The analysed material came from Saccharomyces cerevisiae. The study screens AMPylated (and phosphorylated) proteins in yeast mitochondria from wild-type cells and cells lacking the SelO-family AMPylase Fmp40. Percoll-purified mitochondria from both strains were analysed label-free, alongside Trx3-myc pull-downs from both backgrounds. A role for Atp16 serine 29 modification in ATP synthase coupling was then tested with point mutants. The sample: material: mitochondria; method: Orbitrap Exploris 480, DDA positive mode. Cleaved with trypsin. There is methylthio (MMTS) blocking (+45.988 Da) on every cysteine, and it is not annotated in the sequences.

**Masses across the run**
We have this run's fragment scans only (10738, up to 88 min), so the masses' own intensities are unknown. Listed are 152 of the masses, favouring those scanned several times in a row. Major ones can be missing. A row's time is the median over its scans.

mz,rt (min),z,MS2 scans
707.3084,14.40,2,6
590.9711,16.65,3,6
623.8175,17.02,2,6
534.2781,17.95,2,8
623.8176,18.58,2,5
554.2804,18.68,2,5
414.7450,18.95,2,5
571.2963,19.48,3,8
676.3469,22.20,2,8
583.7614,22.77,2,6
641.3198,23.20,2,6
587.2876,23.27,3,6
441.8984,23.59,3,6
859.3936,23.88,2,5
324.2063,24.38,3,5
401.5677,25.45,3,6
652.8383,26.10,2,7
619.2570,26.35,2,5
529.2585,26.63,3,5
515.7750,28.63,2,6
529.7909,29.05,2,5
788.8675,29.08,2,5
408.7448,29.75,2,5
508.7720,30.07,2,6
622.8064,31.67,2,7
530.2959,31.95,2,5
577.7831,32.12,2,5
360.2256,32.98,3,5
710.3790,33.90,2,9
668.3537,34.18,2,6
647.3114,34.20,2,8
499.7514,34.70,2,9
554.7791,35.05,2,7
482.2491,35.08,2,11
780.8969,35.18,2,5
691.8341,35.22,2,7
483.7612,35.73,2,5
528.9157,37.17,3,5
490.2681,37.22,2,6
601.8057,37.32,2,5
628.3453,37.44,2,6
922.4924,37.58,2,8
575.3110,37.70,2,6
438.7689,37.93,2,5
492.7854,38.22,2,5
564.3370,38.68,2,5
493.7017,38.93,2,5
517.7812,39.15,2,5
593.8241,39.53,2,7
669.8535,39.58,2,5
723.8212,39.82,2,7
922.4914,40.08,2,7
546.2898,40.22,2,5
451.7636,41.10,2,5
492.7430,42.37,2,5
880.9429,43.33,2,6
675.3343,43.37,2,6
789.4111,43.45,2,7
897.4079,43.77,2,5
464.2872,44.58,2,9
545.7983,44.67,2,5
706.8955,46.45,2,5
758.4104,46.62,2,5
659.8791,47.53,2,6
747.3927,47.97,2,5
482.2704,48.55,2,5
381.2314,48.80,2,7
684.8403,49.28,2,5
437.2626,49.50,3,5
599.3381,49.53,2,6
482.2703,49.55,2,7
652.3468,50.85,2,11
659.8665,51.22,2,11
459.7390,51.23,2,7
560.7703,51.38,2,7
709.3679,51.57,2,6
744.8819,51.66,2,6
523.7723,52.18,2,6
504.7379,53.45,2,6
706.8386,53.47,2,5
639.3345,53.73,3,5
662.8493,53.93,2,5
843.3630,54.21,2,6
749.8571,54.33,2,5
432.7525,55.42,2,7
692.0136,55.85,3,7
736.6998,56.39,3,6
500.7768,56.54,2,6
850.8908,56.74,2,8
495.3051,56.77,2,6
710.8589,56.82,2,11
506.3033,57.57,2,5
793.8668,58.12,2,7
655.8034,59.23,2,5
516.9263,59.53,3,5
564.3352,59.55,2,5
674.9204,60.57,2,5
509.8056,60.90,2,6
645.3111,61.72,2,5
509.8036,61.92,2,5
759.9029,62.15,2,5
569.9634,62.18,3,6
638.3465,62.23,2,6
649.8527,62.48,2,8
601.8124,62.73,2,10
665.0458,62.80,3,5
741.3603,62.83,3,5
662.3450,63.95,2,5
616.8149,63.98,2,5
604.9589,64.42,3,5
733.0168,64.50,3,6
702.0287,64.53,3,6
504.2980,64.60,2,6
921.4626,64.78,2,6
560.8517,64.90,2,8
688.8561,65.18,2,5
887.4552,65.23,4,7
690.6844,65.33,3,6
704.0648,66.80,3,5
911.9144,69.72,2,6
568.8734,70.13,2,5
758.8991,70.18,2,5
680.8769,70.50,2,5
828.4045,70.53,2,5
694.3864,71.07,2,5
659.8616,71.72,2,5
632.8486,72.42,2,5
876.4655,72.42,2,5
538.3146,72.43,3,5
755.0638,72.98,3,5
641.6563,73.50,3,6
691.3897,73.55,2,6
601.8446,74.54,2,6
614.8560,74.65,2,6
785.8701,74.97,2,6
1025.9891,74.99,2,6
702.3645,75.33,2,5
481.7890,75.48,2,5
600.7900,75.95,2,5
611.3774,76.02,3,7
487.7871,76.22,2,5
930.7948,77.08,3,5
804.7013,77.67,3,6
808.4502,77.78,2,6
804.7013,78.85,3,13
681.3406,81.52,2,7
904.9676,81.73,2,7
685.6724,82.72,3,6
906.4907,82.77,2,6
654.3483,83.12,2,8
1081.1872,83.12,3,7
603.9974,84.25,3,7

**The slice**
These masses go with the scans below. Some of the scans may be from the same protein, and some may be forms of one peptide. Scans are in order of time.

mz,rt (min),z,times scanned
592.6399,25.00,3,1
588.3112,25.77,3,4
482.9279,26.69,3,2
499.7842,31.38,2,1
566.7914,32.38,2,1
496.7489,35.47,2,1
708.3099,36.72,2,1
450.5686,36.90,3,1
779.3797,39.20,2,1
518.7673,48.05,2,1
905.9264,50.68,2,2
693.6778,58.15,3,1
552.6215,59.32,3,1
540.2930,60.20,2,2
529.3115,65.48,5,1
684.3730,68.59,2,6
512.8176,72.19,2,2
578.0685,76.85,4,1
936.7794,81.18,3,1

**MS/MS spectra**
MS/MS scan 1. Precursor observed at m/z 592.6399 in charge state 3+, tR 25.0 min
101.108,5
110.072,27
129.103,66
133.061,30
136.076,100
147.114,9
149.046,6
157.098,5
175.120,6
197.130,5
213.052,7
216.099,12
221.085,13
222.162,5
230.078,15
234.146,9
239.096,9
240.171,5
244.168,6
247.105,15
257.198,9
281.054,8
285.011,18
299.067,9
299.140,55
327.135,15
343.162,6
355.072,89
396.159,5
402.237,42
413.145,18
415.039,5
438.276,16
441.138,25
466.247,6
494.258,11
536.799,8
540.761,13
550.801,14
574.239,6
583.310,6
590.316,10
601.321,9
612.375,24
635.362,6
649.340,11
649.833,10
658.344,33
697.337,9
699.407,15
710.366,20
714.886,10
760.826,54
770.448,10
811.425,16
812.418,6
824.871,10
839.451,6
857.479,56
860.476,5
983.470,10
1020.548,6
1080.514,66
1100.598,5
Ranking:
- LKHEHLNDITNLTNN	0.99
Source protein: Acetolactate synthase small subunit, mitochondrial (ILV6, P25605)
Fragment assignments:
101.108 imm(K)
110.072 imm(H)
133.061 y1
230.078 y2-NH3
247.105 y2
494.258 b8^2
550.801 b9^2
601.321 b10^2
649.340 b11-H2O^2
649.833 b11-NH3^2
658.344 b11^2
714.886 b12^2
1100.598 b9

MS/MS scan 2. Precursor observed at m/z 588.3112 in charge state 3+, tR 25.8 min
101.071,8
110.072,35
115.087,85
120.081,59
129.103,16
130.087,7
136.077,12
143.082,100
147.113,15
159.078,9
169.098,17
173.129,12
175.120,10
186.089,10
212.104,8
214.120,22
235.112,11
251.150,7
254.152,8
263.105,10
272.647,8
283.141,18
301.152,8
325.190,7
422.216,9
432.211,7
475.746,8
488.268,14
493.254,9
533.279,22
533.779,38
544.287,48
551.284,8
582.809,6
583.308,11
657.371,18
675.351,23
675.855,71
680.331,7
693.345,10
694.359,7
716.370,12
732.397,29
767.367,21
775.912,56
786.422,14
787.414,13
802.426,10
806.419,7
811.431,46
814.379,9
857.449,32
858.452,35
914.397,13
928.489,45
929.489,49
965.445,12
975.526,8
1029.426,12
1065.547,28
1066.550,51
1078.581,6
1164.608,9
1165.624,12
Ranking:
- AAASIGQVHAAELPSGQR	0.99
Source protein: Atypical kinase COQ8, mitochondrial (COQ8, P27697)
Fragment assignments:
101.071 imm(Q)
110.072 imm(H)
115.087 a2
143.082 b2
159.078 internal AS
175.120 y1
186.089 internal GQ
214.120 b3
272.647 y5^2
283.141 b4-H2O
301.152 b4
422.216 internal GQVH
533.279 y10^2
544.287 y5
582.809 y11^2
657.371 y6
675.351 y13^2
786.422 y7
857.449 y8
928.489 y9
929.489 y9 M+1
1065.547 y10
1164.608 y11

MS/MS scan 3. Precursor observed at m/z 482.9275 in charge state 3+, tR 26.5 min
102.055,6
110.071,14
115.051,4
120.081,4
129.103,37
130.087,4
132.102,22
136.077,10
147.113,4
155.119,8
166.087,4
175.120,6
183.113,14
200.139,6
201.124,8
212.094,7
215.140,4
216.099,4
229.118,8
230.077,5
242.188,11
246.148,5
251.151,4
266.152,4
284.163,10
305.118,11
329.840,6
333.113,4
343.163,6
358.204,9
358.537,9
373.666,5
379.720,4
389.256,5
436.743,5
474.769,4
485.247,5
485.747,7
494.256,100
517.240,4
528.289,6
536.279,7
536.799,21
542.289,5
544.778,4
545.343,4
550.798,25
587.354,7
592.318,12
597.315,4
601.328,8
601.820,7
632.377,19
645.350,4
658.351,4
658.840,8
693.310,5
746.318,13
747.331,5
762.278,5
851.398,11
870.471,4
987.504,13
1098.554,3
Against scan 1, the neutral mass is about 329.14 Da lighter. The peaks in common include scan 1's b8^2, b9^2, b10^2 and b11^2.
Ranking:
- LKHEHLNDITNL	0.99
Source protein: Acetolactate synthase small subunit, mitochondrial (ILV6, P25605)
Fragment assignments:
102.055 imm(E)
110.071 imm(H)
132.102 y1
215.140 internal IT
216.099 internal TN
229.118 y2-NH3
230.077 internal ND
242.188 b2
246.148 y2
251.151 internal HL
343.163 internal LND
379.720 b6^2
436.743 b7^2
485.247 b8-H2O^2
485.747 b8-NH3^2
494.256 b8^2
542.289 b9-NH3^2
550.798 b9^2
592.318 b10-H2O^2
601.328 b10^2
645.350 b5
658.351 b11^2
658.840 y11-NH3^2
987.504 b8

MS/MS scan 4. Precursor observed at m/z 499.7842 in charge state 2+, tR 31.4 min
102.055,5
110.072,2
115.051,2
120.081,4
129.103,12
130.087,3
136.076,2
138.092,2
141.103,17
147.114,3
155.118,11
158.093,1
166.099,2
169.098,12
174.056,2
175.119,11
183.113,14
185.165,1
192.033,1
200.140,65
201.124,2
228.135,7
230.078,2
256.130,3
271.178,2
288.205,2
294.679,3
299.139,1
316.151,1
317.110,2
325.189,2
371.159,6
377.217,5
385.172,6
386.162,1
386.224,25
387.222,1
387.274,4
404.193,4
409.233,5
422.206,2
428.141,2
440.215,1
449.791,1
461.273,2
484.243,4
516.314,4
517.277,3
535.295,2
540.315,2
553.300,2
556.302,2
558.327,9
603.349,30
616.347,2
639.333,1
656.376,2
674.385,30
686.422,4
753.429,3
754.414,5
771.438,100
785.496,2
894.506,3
Ranking:
- NLPASEVLR	0.99
Source protein: Acetolactate synthase small subunit, mitochondrial (ILV6, P25605)
Fragment assignments:
102.055 imm(E)
141.103 internal PA-CO
158.093 y1-NH3
169.098 internal PA
175.119 y1
200.140 a2
228.135 b2
256.130 internal PAS
271.178 y2-NH3
288.205 y2
316.151 internal SEV
325.189 b3
377.217 y7-H2O^2
385.172 internal PASE
386.224 y7^2
387.274 y3
484.243 internal PASEV
516.314 y4
603.349 y5
656.376 y6-H2O
674.385 y6
753.429 y7-H2O
754.414 y7-NH3
771.438 y7

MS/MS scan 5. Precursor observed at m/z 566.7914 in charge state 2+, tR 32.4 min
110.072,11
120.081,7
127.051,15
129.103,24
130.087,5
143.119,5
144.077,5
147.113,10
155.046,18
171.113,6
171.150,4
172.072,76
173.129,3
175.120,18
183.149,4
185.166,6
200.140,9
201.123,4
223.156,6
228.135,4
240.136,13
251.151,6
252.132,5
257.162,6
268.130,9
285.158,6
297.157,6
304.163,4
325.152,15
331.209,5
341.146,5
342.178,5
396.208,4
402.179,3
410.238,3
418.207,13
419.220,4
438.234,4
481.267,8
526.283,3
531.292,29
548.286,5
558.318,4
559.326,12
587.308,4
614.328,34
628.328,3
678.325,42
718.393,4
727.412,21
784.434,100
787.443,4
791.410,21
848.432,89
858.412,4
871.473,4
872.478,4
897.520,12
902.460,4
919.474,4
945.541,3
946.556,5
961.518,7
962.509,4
Ranking:
- GNIGLM[+15.9949]LNER	0.99
Source protein: Atypical kinase COQ8, mitochondrial (COQ8, P27697)
Fragment assignments:
143.119 internal IG-CO
144.077 a2
155.046 b2-NH3
171.113 internal IG
172.072 b2
175.120 y1
200.140 internal NI-CO
228.135 internal NI
257.162 a3
268.130 b3-NH3
285.158 b3
304.163 y2
325.152 b4-NH3
342.178 b4
396.208 y6^2
418.207 y3
438.234 b5-NH3
481.267 y8^2
531.292 y4
614.328 y5-CH4SO
678.325 y5
727.412 y6-CH4SO
784.434 y7-CH4SO
791.410 y6
848.432 y7
897.520 y8-CH4SO
961.518 y8

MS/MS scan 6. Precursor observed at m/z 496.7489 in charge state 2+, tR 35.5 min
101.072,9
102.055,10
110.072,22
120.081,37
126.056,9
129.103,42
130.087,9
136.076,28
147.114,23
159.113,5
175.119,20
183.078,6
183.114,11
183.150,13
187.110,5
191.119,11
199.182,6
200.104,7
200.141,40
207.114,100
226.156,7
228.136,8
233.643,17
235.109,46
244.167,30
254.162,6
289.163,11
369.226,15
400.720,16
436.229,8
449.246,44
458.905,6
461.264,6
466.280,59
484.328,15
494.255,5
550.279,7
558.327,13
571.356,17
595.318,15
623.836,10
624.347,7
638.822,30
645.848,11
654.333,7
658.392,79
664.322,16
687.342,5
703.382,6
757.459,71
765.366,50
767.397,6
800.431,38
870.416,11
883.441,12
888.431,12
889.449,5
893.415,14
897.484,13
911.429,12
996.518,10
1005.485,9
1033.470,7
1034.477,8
Ranking:
- NLTNNFGGR	0.90
Source protein: Acetolactate synthase small subunit, mitochondrial (ILV6, P25605)
Fragment assignments:
120.081 imm(F)
175.119 y1
200.141 a2
228.136 b2
289.163 y3
436.229 y4
550.279 y5
664.322 y6
765.366 y7

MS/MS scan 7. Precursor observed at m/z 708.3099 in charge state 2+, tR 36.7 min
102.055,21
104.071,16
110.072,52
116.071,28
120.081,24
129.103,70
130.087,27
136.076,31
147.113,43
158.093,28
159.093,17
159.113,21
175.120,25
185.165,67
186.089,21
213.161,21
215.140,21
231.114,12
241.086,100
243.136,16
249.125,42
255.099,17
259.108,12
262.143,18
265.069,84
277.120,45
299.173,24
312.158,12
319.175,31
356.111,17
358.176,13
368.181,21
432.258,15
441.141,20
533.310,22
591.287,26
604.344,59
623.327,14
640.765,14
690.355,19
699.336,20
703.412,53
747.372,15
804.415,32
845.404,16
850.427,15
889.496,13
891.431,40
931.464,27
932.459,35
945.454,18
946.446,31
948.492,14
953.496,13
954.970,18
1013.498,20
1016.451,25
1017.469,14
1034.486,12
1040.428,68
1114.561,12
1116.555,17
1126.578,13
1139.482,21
Ranking:
- EFVCSGGVSSNQR	0.90
Source protein: tRNA N6-adenosine threonylcarbamoyltransferase, mitochondrial (QRI7, P43122)
Fragment assignments:
102.055 a1
120.081 imm(F)
158.093 y1-NH3
175.120 y1
249.125 a2
259.108 b2-H2O
277.120 b2
358.176 b3-H2O
591.287 y5
690.355 y6
747.372 y7
891.431 y9
1040.428 y10

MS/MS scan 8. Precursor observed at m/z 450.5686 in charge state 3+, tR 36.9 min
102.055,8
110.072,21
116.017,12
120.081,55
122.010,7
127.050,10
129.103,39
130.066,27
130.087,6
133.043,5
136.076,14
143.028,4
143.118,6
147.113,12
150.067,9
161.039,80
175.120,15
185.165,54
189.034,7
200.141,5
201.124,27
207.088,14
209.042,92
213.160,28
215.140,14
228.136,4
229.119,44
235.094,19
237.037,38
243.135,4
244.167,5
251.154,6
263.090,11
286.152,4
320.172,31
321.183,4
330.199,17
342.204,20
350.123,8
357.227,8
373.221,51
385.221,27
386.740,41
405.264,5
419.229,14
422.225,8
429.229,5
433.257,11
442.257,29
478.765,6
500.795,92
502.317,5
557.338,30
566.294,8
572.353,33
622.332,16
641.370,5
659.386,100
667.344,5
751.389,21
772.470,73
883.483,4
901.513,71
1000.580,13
Ranking:
- SCIVELSAKPTR	0.99
Source protein: Acetolactate synthase small subunit, mitochondrial (ILV6, P25605)
Fragment assignments:
102.055 imm(E)
175.120 y1
185.165 internal IV-CO
200.141 internal AK
201.124 internal LS
209.042 a2
213.160 internal IV
215.140 internal EL-CO
229.119 internal VE
235.094 internal CI-CO
237.037 b2
243.135 internal EL
263.090 internal CI
330.199 y6^2
342.204 internal IVE
350.123 b3
373.221 y3
386.740 y7^2
442.257 y8-H2O^2
500.795 y9^2
557.338 y10^2
572.353 y5
641.370 y6-H2O
659.386 y6
772.470 y7
901.513 y8
1000.580 y9

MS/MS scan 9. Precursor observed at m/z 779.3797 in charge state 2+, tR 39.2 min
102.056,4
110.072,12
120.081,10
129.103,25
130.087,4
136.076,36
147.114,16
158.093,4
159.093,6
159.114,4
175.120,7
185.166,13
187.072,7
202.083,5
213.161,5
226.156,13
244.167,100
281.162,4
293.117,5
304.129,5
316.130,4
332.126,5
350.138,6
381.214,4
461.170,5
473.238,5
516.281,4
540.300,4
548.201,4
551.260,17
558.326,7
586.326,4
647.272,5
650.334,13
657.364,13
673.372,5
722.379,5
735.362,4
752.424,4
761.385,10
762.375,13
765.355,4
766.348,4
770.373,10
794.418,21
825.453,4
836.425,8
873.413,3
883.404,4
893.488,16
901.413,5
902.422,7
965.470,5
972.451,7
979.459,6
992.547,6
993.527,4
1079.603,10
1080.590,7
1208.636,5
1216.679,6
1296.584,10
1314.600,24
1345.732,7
Ranking:
- EGYESVVHALNDPK	0.99
Source protein: Phosphatidylinositol-3-phosphatase SAC1 (SAC1, P32368)
Fragment assignments:
102.056 a1
110.072 imm(H)
129.103 y1-H2O
130.087 y1-NH3
136.076 imm(Y)
147.114 y1
187.072 b2
226.156 y2-H2O
244.167 y2
293.117 internal YE
332.126 b3-H2O
350.138 b3
461.170 b4-H2O
473.238 y4
540.300 y10^2
548.201 b5-H2O
586.326 y5
647.272 b6-H2O
657.364 y6
770.373 precursor-H2O^2
794.418 y7
873.413 a8
883.404 b8-H2O
893.488 y8
901.413 b8
972.451 b9
992.547 y9
1079.603 y10
1208.636 y11
1296.584 b12-H2O
1314.600 b12

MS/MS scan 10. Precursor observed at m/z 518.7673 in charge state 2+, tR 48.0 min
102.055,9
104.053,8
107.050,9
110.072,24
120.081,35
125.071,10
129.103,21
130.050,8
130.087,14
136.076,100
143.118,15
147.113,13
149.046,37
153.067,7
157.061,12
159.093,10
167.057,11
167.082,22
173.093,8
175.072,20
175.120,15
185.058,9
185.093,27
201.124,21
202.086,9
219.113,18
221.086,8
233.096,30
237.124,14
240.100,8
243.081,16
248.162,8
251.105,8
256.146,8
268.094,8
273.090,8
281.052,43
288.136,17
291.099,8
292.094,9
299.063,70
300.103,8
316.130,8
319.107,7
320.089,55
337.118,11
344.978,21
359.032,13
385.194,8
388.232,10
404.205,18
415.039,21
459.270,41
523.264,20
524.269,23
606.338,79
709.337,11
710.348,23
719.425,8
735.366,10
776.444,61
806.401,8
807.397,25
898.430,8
Ranking:
- EMGLFANVR	0.99
Source protein: Homoisocitrate dehydrogenase, mitochondrial (LYS12, P40495)
Fragment assignments:
102.055 a1
104.053 imm(M)
120.081 imm(F)
175.120 y1
233.096 a2
243.081 b2-H2O
300.103 b3-H2O
388.232 y3
459.270 y4
606.338 y5
719.425 y6
776.444 y7

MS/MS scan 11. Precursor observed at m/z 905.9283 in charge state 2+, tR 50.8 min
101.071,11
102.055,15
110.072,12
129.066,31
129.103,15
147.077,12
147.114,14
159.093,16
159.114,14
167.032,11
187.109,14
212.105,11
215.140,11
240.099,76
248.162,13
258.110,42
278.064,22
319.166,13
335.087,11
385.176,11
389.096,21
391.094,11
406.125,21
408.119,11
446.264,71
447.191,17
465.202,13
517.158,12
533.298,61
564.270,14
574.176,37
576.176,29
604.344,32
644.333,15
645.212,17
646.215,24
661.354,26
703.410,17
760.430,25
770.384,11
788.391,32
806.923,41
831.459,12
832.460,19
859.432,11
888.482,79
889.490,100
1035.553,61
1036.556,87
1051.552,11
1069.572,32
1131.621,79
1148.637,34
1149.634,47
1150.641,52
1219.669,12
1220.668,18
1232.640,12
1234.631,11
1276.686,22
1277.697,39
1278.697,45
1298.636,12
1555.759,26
Ranking:
- EQCQGALFGAVQSPTTK	0.99
Source protein: Homoisocitrate dehydrogenase, mitochondrial (LYS12, P40495)
Fragment assignments:
101.071 imm(Q)
102.055 a1
129.066 internal GA
129.103 y1-H2O
147.114 y1
240.099 b2-H2O
248.162 y2
258.110 b2
278.064 internal QC
335.087 internal CQG
389.096 b3-H2O
406.125 internal QCQ
446.264 y4
517.158 b4-H2O
533.298 y5
574.176 b5-H2O
644.333 y6-NH3
645.212 b6-H2O
661.354 y6
760.430 y7
831.459 y8
888.482 y9
1035.553 y10
1131.621 y11-NH3
1148.637 y11
1149.634 y11 M+1
1150.641 y11 M+2
1219.669 y12
1276.686 y13

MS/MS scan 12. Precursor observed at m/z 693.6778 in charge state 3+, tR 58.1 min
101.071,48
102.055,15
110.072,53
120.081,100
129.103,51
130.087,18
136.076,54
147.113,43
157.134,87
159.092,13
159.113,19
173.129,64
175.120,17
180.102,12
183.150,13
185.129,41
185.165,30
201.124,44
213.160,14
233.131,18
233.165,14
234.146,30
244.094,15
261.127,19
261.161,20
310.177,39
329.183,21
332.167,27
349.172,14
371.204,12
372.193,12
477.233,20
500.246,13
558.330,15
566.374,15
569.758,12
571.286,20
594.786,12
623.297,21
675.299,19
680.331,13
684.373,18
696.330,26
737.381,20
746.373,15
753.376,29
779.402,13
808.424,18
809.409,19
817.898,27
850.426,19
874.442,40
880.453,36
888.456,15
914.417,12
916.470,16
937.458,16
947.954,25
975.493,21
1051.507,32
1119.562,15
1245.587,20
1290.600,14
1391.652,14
Ranking:
- ALM[+15.9949]LEFLGHNEAAQDIYK	0.99
Source protein: Homoisocitrate dehydrogenase, mitochondrial (LYS12, P40495)
Fragment assignments:
101.071 imm(Q)
102.055 imm(E)
110.072 imm(H)
120.081 imm(F)
129.103 y1-H2O
130.087 y1-NH3
136.076 imm(Y)
147.113 y1
157.134 a2
185.129 b2
233.131 internal LM[+15.9949]-CO
233.165 internal FL-CO
244.094 internal NE
261.127 internal LM[+15.9949]
261.161 internal FL
310.177 y2
332.167 b3
594.786 y10^2
623.297 y11^2
737.381 y6
753.376 y13^2
808.424 y7
817.898 y14^2
874.442 y15^2
937.458 y8
947.954 y16^2
1051.507 y9
1245.587 y11

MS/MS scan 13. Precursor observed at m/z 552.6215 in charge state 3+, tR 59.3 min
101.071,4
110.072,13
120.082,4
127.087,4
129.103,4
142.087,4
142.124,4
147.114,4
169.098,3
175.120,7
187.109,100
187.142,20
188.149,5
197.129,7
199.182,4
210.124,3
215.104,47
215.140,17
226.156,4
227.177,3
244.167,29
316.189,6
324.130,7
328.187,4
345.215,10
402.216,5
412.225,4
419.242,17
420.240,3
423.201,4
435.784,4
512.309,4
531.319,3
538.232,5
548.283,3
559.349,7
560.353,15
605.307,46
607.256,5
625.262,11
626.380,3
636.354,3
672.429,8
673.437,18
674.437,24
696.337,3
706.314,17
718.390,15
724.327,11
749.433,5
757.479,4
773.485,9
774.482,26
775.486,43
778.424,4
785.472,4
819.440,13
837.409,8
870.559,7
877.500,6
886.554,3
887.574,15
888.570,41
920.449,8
Ranking:
- DAHVDSVLTLGEPFR	0.90
Source protein: Atypical kinase COQ8, mitochondrial (COQ8, P27697)
Fragment assignments:
110.072 imm(H)
120.082 imm(F)
175.120 y1
210.124 y3^2
324.130 b3
402.216 y3-NH3
419.242 y3
423.201 b4
538.232 b5
548.283 y4
605.307 y5
607.256 b6-H2O
625.262 b6
696.337 a7
706.314 b7-H2O
718.390 y6
724.327 b7
819.440 y7
837.409 b8
920.449 b9-H2O

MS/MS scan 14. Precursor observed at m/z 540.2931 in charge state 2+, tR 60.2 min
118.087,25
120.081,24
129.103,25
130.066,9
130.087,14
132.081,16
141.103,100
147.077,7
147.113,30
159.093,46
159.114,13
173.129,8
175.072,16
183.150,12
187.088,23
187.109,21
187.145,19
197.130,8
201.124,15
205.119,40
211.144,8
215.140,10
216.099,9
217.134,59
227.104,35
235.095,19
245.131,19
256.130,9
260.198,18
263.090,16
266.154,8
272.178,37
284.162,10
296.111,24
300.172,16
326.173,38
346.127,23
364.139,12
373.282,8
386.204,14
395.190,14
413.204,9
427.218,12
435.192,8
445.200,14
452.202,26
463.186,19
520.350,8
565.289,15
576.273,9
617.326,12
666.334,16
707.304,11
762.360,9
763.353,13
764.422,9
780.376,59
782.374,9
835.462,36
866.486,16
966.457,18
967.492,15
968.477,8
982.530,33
Ranking:
- PFAEDFILK	0.99
Source protein: Atypical kinase COQ8, mitochondrial (COQ8, P27697)
Fragment assignments:
120.081 imm(F)
129.103 y1-H2O
130.087 y1-NH3
147.113 y1
217.134 a2
245.131 b2
260.198 y2
373.282 y3
463.186 internal FAED
520.350 y4
707.304 b6
764.422 y6
835.462 y7
982.530 y8

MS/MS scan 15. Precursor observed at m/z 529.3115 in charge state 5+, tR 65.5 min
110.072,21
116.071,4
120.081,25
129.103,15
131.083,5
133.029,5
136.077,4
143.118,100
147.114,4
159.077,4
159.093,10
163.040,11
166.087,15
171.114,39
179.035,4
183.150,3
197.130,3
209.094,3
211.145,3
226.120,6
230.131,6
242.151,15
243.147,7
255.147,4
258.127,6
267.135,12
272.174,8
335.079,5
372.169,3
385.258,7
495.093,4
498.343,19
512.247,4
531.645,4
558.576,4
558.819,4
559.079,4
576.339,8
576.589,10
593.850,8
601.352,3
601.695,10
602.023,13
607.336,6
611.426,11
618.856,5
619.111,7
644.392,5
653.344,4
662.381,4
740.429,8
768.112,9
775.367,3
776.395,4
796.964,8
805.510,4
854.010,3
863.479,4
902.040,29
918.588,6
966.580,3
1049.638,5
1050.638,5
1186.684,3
Ranking:
- GLAVAWNKPLIGVHHMLGHLLIPR	0.99
Source protein: tRNA N6-adenosine threonylcarbamoyltransferase, mitochondrial (QRI7, P43122)
Fragment assignments:
110.072 imm(H)
143.118 a2
159.093 imm(W)
171.114 b2
183.150 internal PL-CO
211.145 internal PL
230.131 internal AW-CO
242.151 b3
243.147 internal NK
255.147 y2-NH3
258.127 internal AW
272.174 y2
372.169 internal AWN
385.258 y3
498.343 y4
531.645 y14^3
593.850 y10^2
601.695 y16^3
611.426 y5
644.392 y17^3
662.381 y11^2
740.429 y13^2
768.112 y20^3
796.964 y14^2
805.510 y7
902.040 y16^2
918.588 y8
1049.638 y9
1050.638 y9 M+1
1186.684 y10

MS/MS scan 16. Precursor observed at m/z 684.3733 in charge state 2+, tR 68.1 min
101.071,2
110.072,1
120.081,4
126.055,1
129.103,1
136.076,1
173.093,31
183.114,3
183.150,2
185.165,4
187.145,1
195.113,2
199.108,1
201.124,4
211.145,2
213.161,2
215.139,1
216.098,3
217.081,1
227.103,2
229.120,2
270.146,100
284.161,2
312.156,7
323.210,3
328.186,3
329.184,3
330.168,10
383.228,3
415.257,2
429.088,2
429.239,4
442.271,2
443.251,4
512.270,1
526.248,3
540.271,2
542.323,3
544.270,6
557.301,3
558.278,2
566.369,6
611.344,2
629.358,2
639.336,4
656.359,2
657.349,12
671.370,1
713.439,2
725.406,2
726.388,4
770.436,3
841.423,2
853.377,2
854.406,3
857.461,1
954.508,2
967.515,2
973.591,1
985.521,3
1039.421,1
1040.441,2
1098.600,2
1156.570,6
Ranking:
- ISEIVDISQLPPG	0.99
Source protein: Acetolactate synthase small subunit, mitochondrial (ILV6, P25605)
Fragment assignments:
101.071 imm(Q)
173.093 y2
183.114 b2-H2O
183.150 internal LP-CO
185.165 internal IV-CO
195.113 internal PP
201.124 b2
211.145 internal LP
213.161 internal IV
216.098 internal SQ
217.081 internal SE
229.120 internal DI
270.146 y3
312.156 b3-H2O
328.186 internal IVD
329.184 internal ISQ
330.168 b3
383.228 y4
415.257 a4
442.271 internal ISQL
443.251 b4
542.323 b5
639.336 b6-H2O
657.349 b6
770.436 b7
857.461 b8
967.515 b9-H2O
985.521 b9
1098.600 b10

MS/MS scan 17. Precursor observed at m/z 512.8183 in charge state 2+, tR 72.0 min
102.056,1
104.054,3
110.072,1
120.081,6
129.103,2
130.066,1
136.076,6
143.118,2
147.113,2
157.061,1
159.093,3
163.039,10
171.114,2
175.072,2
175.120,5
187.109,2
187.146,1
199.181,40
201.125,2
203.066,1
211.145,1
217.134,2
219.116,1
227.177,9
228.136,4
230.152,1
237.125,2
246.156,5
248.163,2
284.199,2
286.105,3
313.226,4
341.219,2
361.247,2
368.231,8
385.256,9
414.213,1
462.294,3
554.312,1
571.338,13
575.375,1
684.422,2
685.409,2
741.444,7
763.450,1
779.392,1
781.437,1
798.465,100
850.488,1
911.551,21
Ranking:
- ILGGLWPIR	0.99
Source protein: Peroxisomal long-chain fatty acid import protein 1 (PXA2, P34230)
Fragment assignments:
143.118 internal LG-CO
159.093 imm(W)
171.114 internal LG
175.120 y1
199.181 a2
211.145 internal PI
227.177 b2
228.136 internal LGG
284.199 b3
313.226 a4
341.219 b4
368.231 y3-NH3
385.256 y3
414.213 internal GGLW
554.312 y4-NH3
571.338 y4
684.422 y5
741.444 y6
781.437 y7-NH3
798.465 y7
911.551 y8

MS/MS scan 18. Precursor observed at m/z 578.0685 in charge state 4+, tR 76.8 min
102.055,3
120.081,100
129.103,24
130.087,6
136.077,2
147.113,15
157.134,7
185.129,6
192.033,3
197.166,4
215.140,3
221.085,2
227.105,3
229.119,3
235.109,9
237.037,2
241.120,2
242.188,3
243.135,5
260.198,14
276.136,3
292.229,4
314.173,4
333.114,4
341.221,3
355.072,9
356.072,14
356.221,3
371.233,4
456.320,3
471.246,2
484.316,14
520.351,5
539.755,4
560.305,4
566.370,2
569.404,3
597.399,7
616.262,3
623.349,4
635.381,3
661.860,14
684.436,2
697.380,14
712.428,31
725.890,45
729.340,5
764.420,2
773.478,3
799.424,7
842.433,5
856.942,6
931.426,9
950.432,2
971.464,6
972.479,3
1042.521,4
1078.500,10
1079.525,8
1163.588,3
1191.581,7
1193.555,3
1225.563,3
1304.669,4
Relative to scan 14, this peptide measures about 1229.67 Da heavier. Recurring here: that scan's y1, y2, y4 and y6.
Ranking:
- KIELLDFGASRPFAEDFILK	0.99
Source protein: Atypical kinase COQ8, mitochondrial (COQ8, P27697)
Fragment assignments:
102.055 imm(E)
120.081 imm(F)
129.103 y1-H2O
130.087 y1-NH3
147.113 y1
215.140 internal IE-CO
229.119 internal LD
242.188 b2
243.135 internal IE
260.198 y2
276.136 internal FGA
356.221 internal IEL
371.233 b3
456.320 a4
471.246 internal ELLD
484.316 b4
520.351 y4
569.404 a5
597.399 b5
635.381 y5
661.860 y11^2
684.436 a6
697.380 y12^2
712.428 b6
725.890 y13^2
764.420 y6
799.424 y14^2
856.942 y15^2

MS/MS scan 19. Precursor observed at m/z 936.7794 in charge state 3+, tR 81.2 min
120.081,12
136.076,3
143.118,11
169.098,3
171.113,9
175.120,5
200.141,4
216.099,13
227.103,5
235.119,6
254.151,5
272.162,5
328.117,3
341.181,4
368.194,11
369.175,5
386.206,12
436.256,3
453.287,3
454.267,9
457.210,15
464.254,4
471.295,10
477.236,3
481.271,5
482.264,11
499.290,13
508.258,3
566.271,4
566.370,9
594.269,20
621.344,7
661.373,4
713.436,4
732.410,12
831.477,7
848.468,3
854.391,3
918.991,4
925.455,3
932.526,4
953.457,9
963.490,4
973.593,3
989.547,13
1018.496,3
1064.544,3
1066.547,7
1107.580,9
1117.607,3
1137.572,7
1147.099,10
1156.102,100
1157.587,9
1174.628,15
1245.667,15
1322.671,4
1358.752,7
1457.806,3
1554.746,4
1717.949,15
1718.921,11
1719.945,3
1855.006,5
Ranking:
- DDPAFEVPHVFPEYTTDNIITMTR	0.90
Source protein: Atypical kinase COQ8, mitochondrial (COQ8, P27697)
Fragment assignments:
120.081 imm(F)
136.076 imm(Y)
175.120 y1
328.117 b3
508.258 y4
621.344 y5
848.468 y7
963.490 y8
1064.544 y9
1554.746 y13

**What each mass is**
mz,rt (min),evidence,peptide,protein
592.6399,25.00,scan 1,LKHEHLNDITNLTNN,ILV6
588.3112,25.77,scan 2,AAASIGQVHAAELPSGQR,COQ8
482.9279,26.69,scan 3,LKHEHLNDITNL,ILV6
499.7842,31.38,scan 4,NLPASEVLR,ILV6
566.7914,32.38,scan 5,GNIGLM[+15.9949]LNER,COQ8
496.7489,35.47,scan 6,NLTNNFGGR,ILV6
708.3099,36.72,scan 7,EFVCSGGVSSNQR,QRI7
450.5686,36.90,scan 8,SCIVELSAKPTR,ILV6
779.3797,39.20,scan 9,EGYESVVHALNDPK,SAC1
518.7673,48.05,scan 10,EMGLFANVR,LYS12
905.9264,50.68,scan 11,EQCQGALFGAVQSPTTK,LYS12
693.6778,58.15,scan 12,ALM[+15.9949]LEFLGHNEAAQDIYK,LYS12
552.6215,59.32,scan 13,DAHVDSVLTLGEPFR,COQ8
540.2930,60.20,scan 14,PFAEDFILK,COQ8
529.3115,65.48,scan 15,GLAVAWNKPLIGVHHMLGHLLIPR,QRI7
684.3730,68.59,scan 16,ISEIVDISQLPPG,ILV6
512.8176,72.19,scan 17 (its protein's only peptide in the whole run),ILGGLWPIR,PXA2 (rests on one peptide)
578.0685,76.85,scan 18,KIELLDFGASRPFAEDFILK,COQ8
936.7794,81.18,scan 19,DDPAFEVPHVFPEYTTDNIITMTR,COQ8

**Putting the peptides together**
- Scans 1, 3, 4, 6, 8 and 16: 6 peptides of Acetolactate synthase small subunit, mitochondrial (ILV6, P25605). These scans cover residues 208-235, 243-254 and 297-309 of its 309 residues.
- Scans 2, 5, 13, 14, 18 and 19: 6 peptides of Atypical kinase COQ8, mitochondrial (COQ8, P27697). These scans cover residues 195-212, 282-305, 360-379, 415-429 and 449-458 of its 501 residues.
- Scans 7 and 15: 2 peptides of tRNA N6-adenosine threonylcarbamoyltransferase, mitochondrial (QRI7, P43122). These scans cover residues 131-154 and 319-331 of its 407 residues.
- Scans 10, 11 and 12: 3 peptides of Homoisocitrate dehydrogenase, mitochondrial (LYS12, P40495). These scans cover residues 86-102, 116-124 and 321-338 of its 371 residues.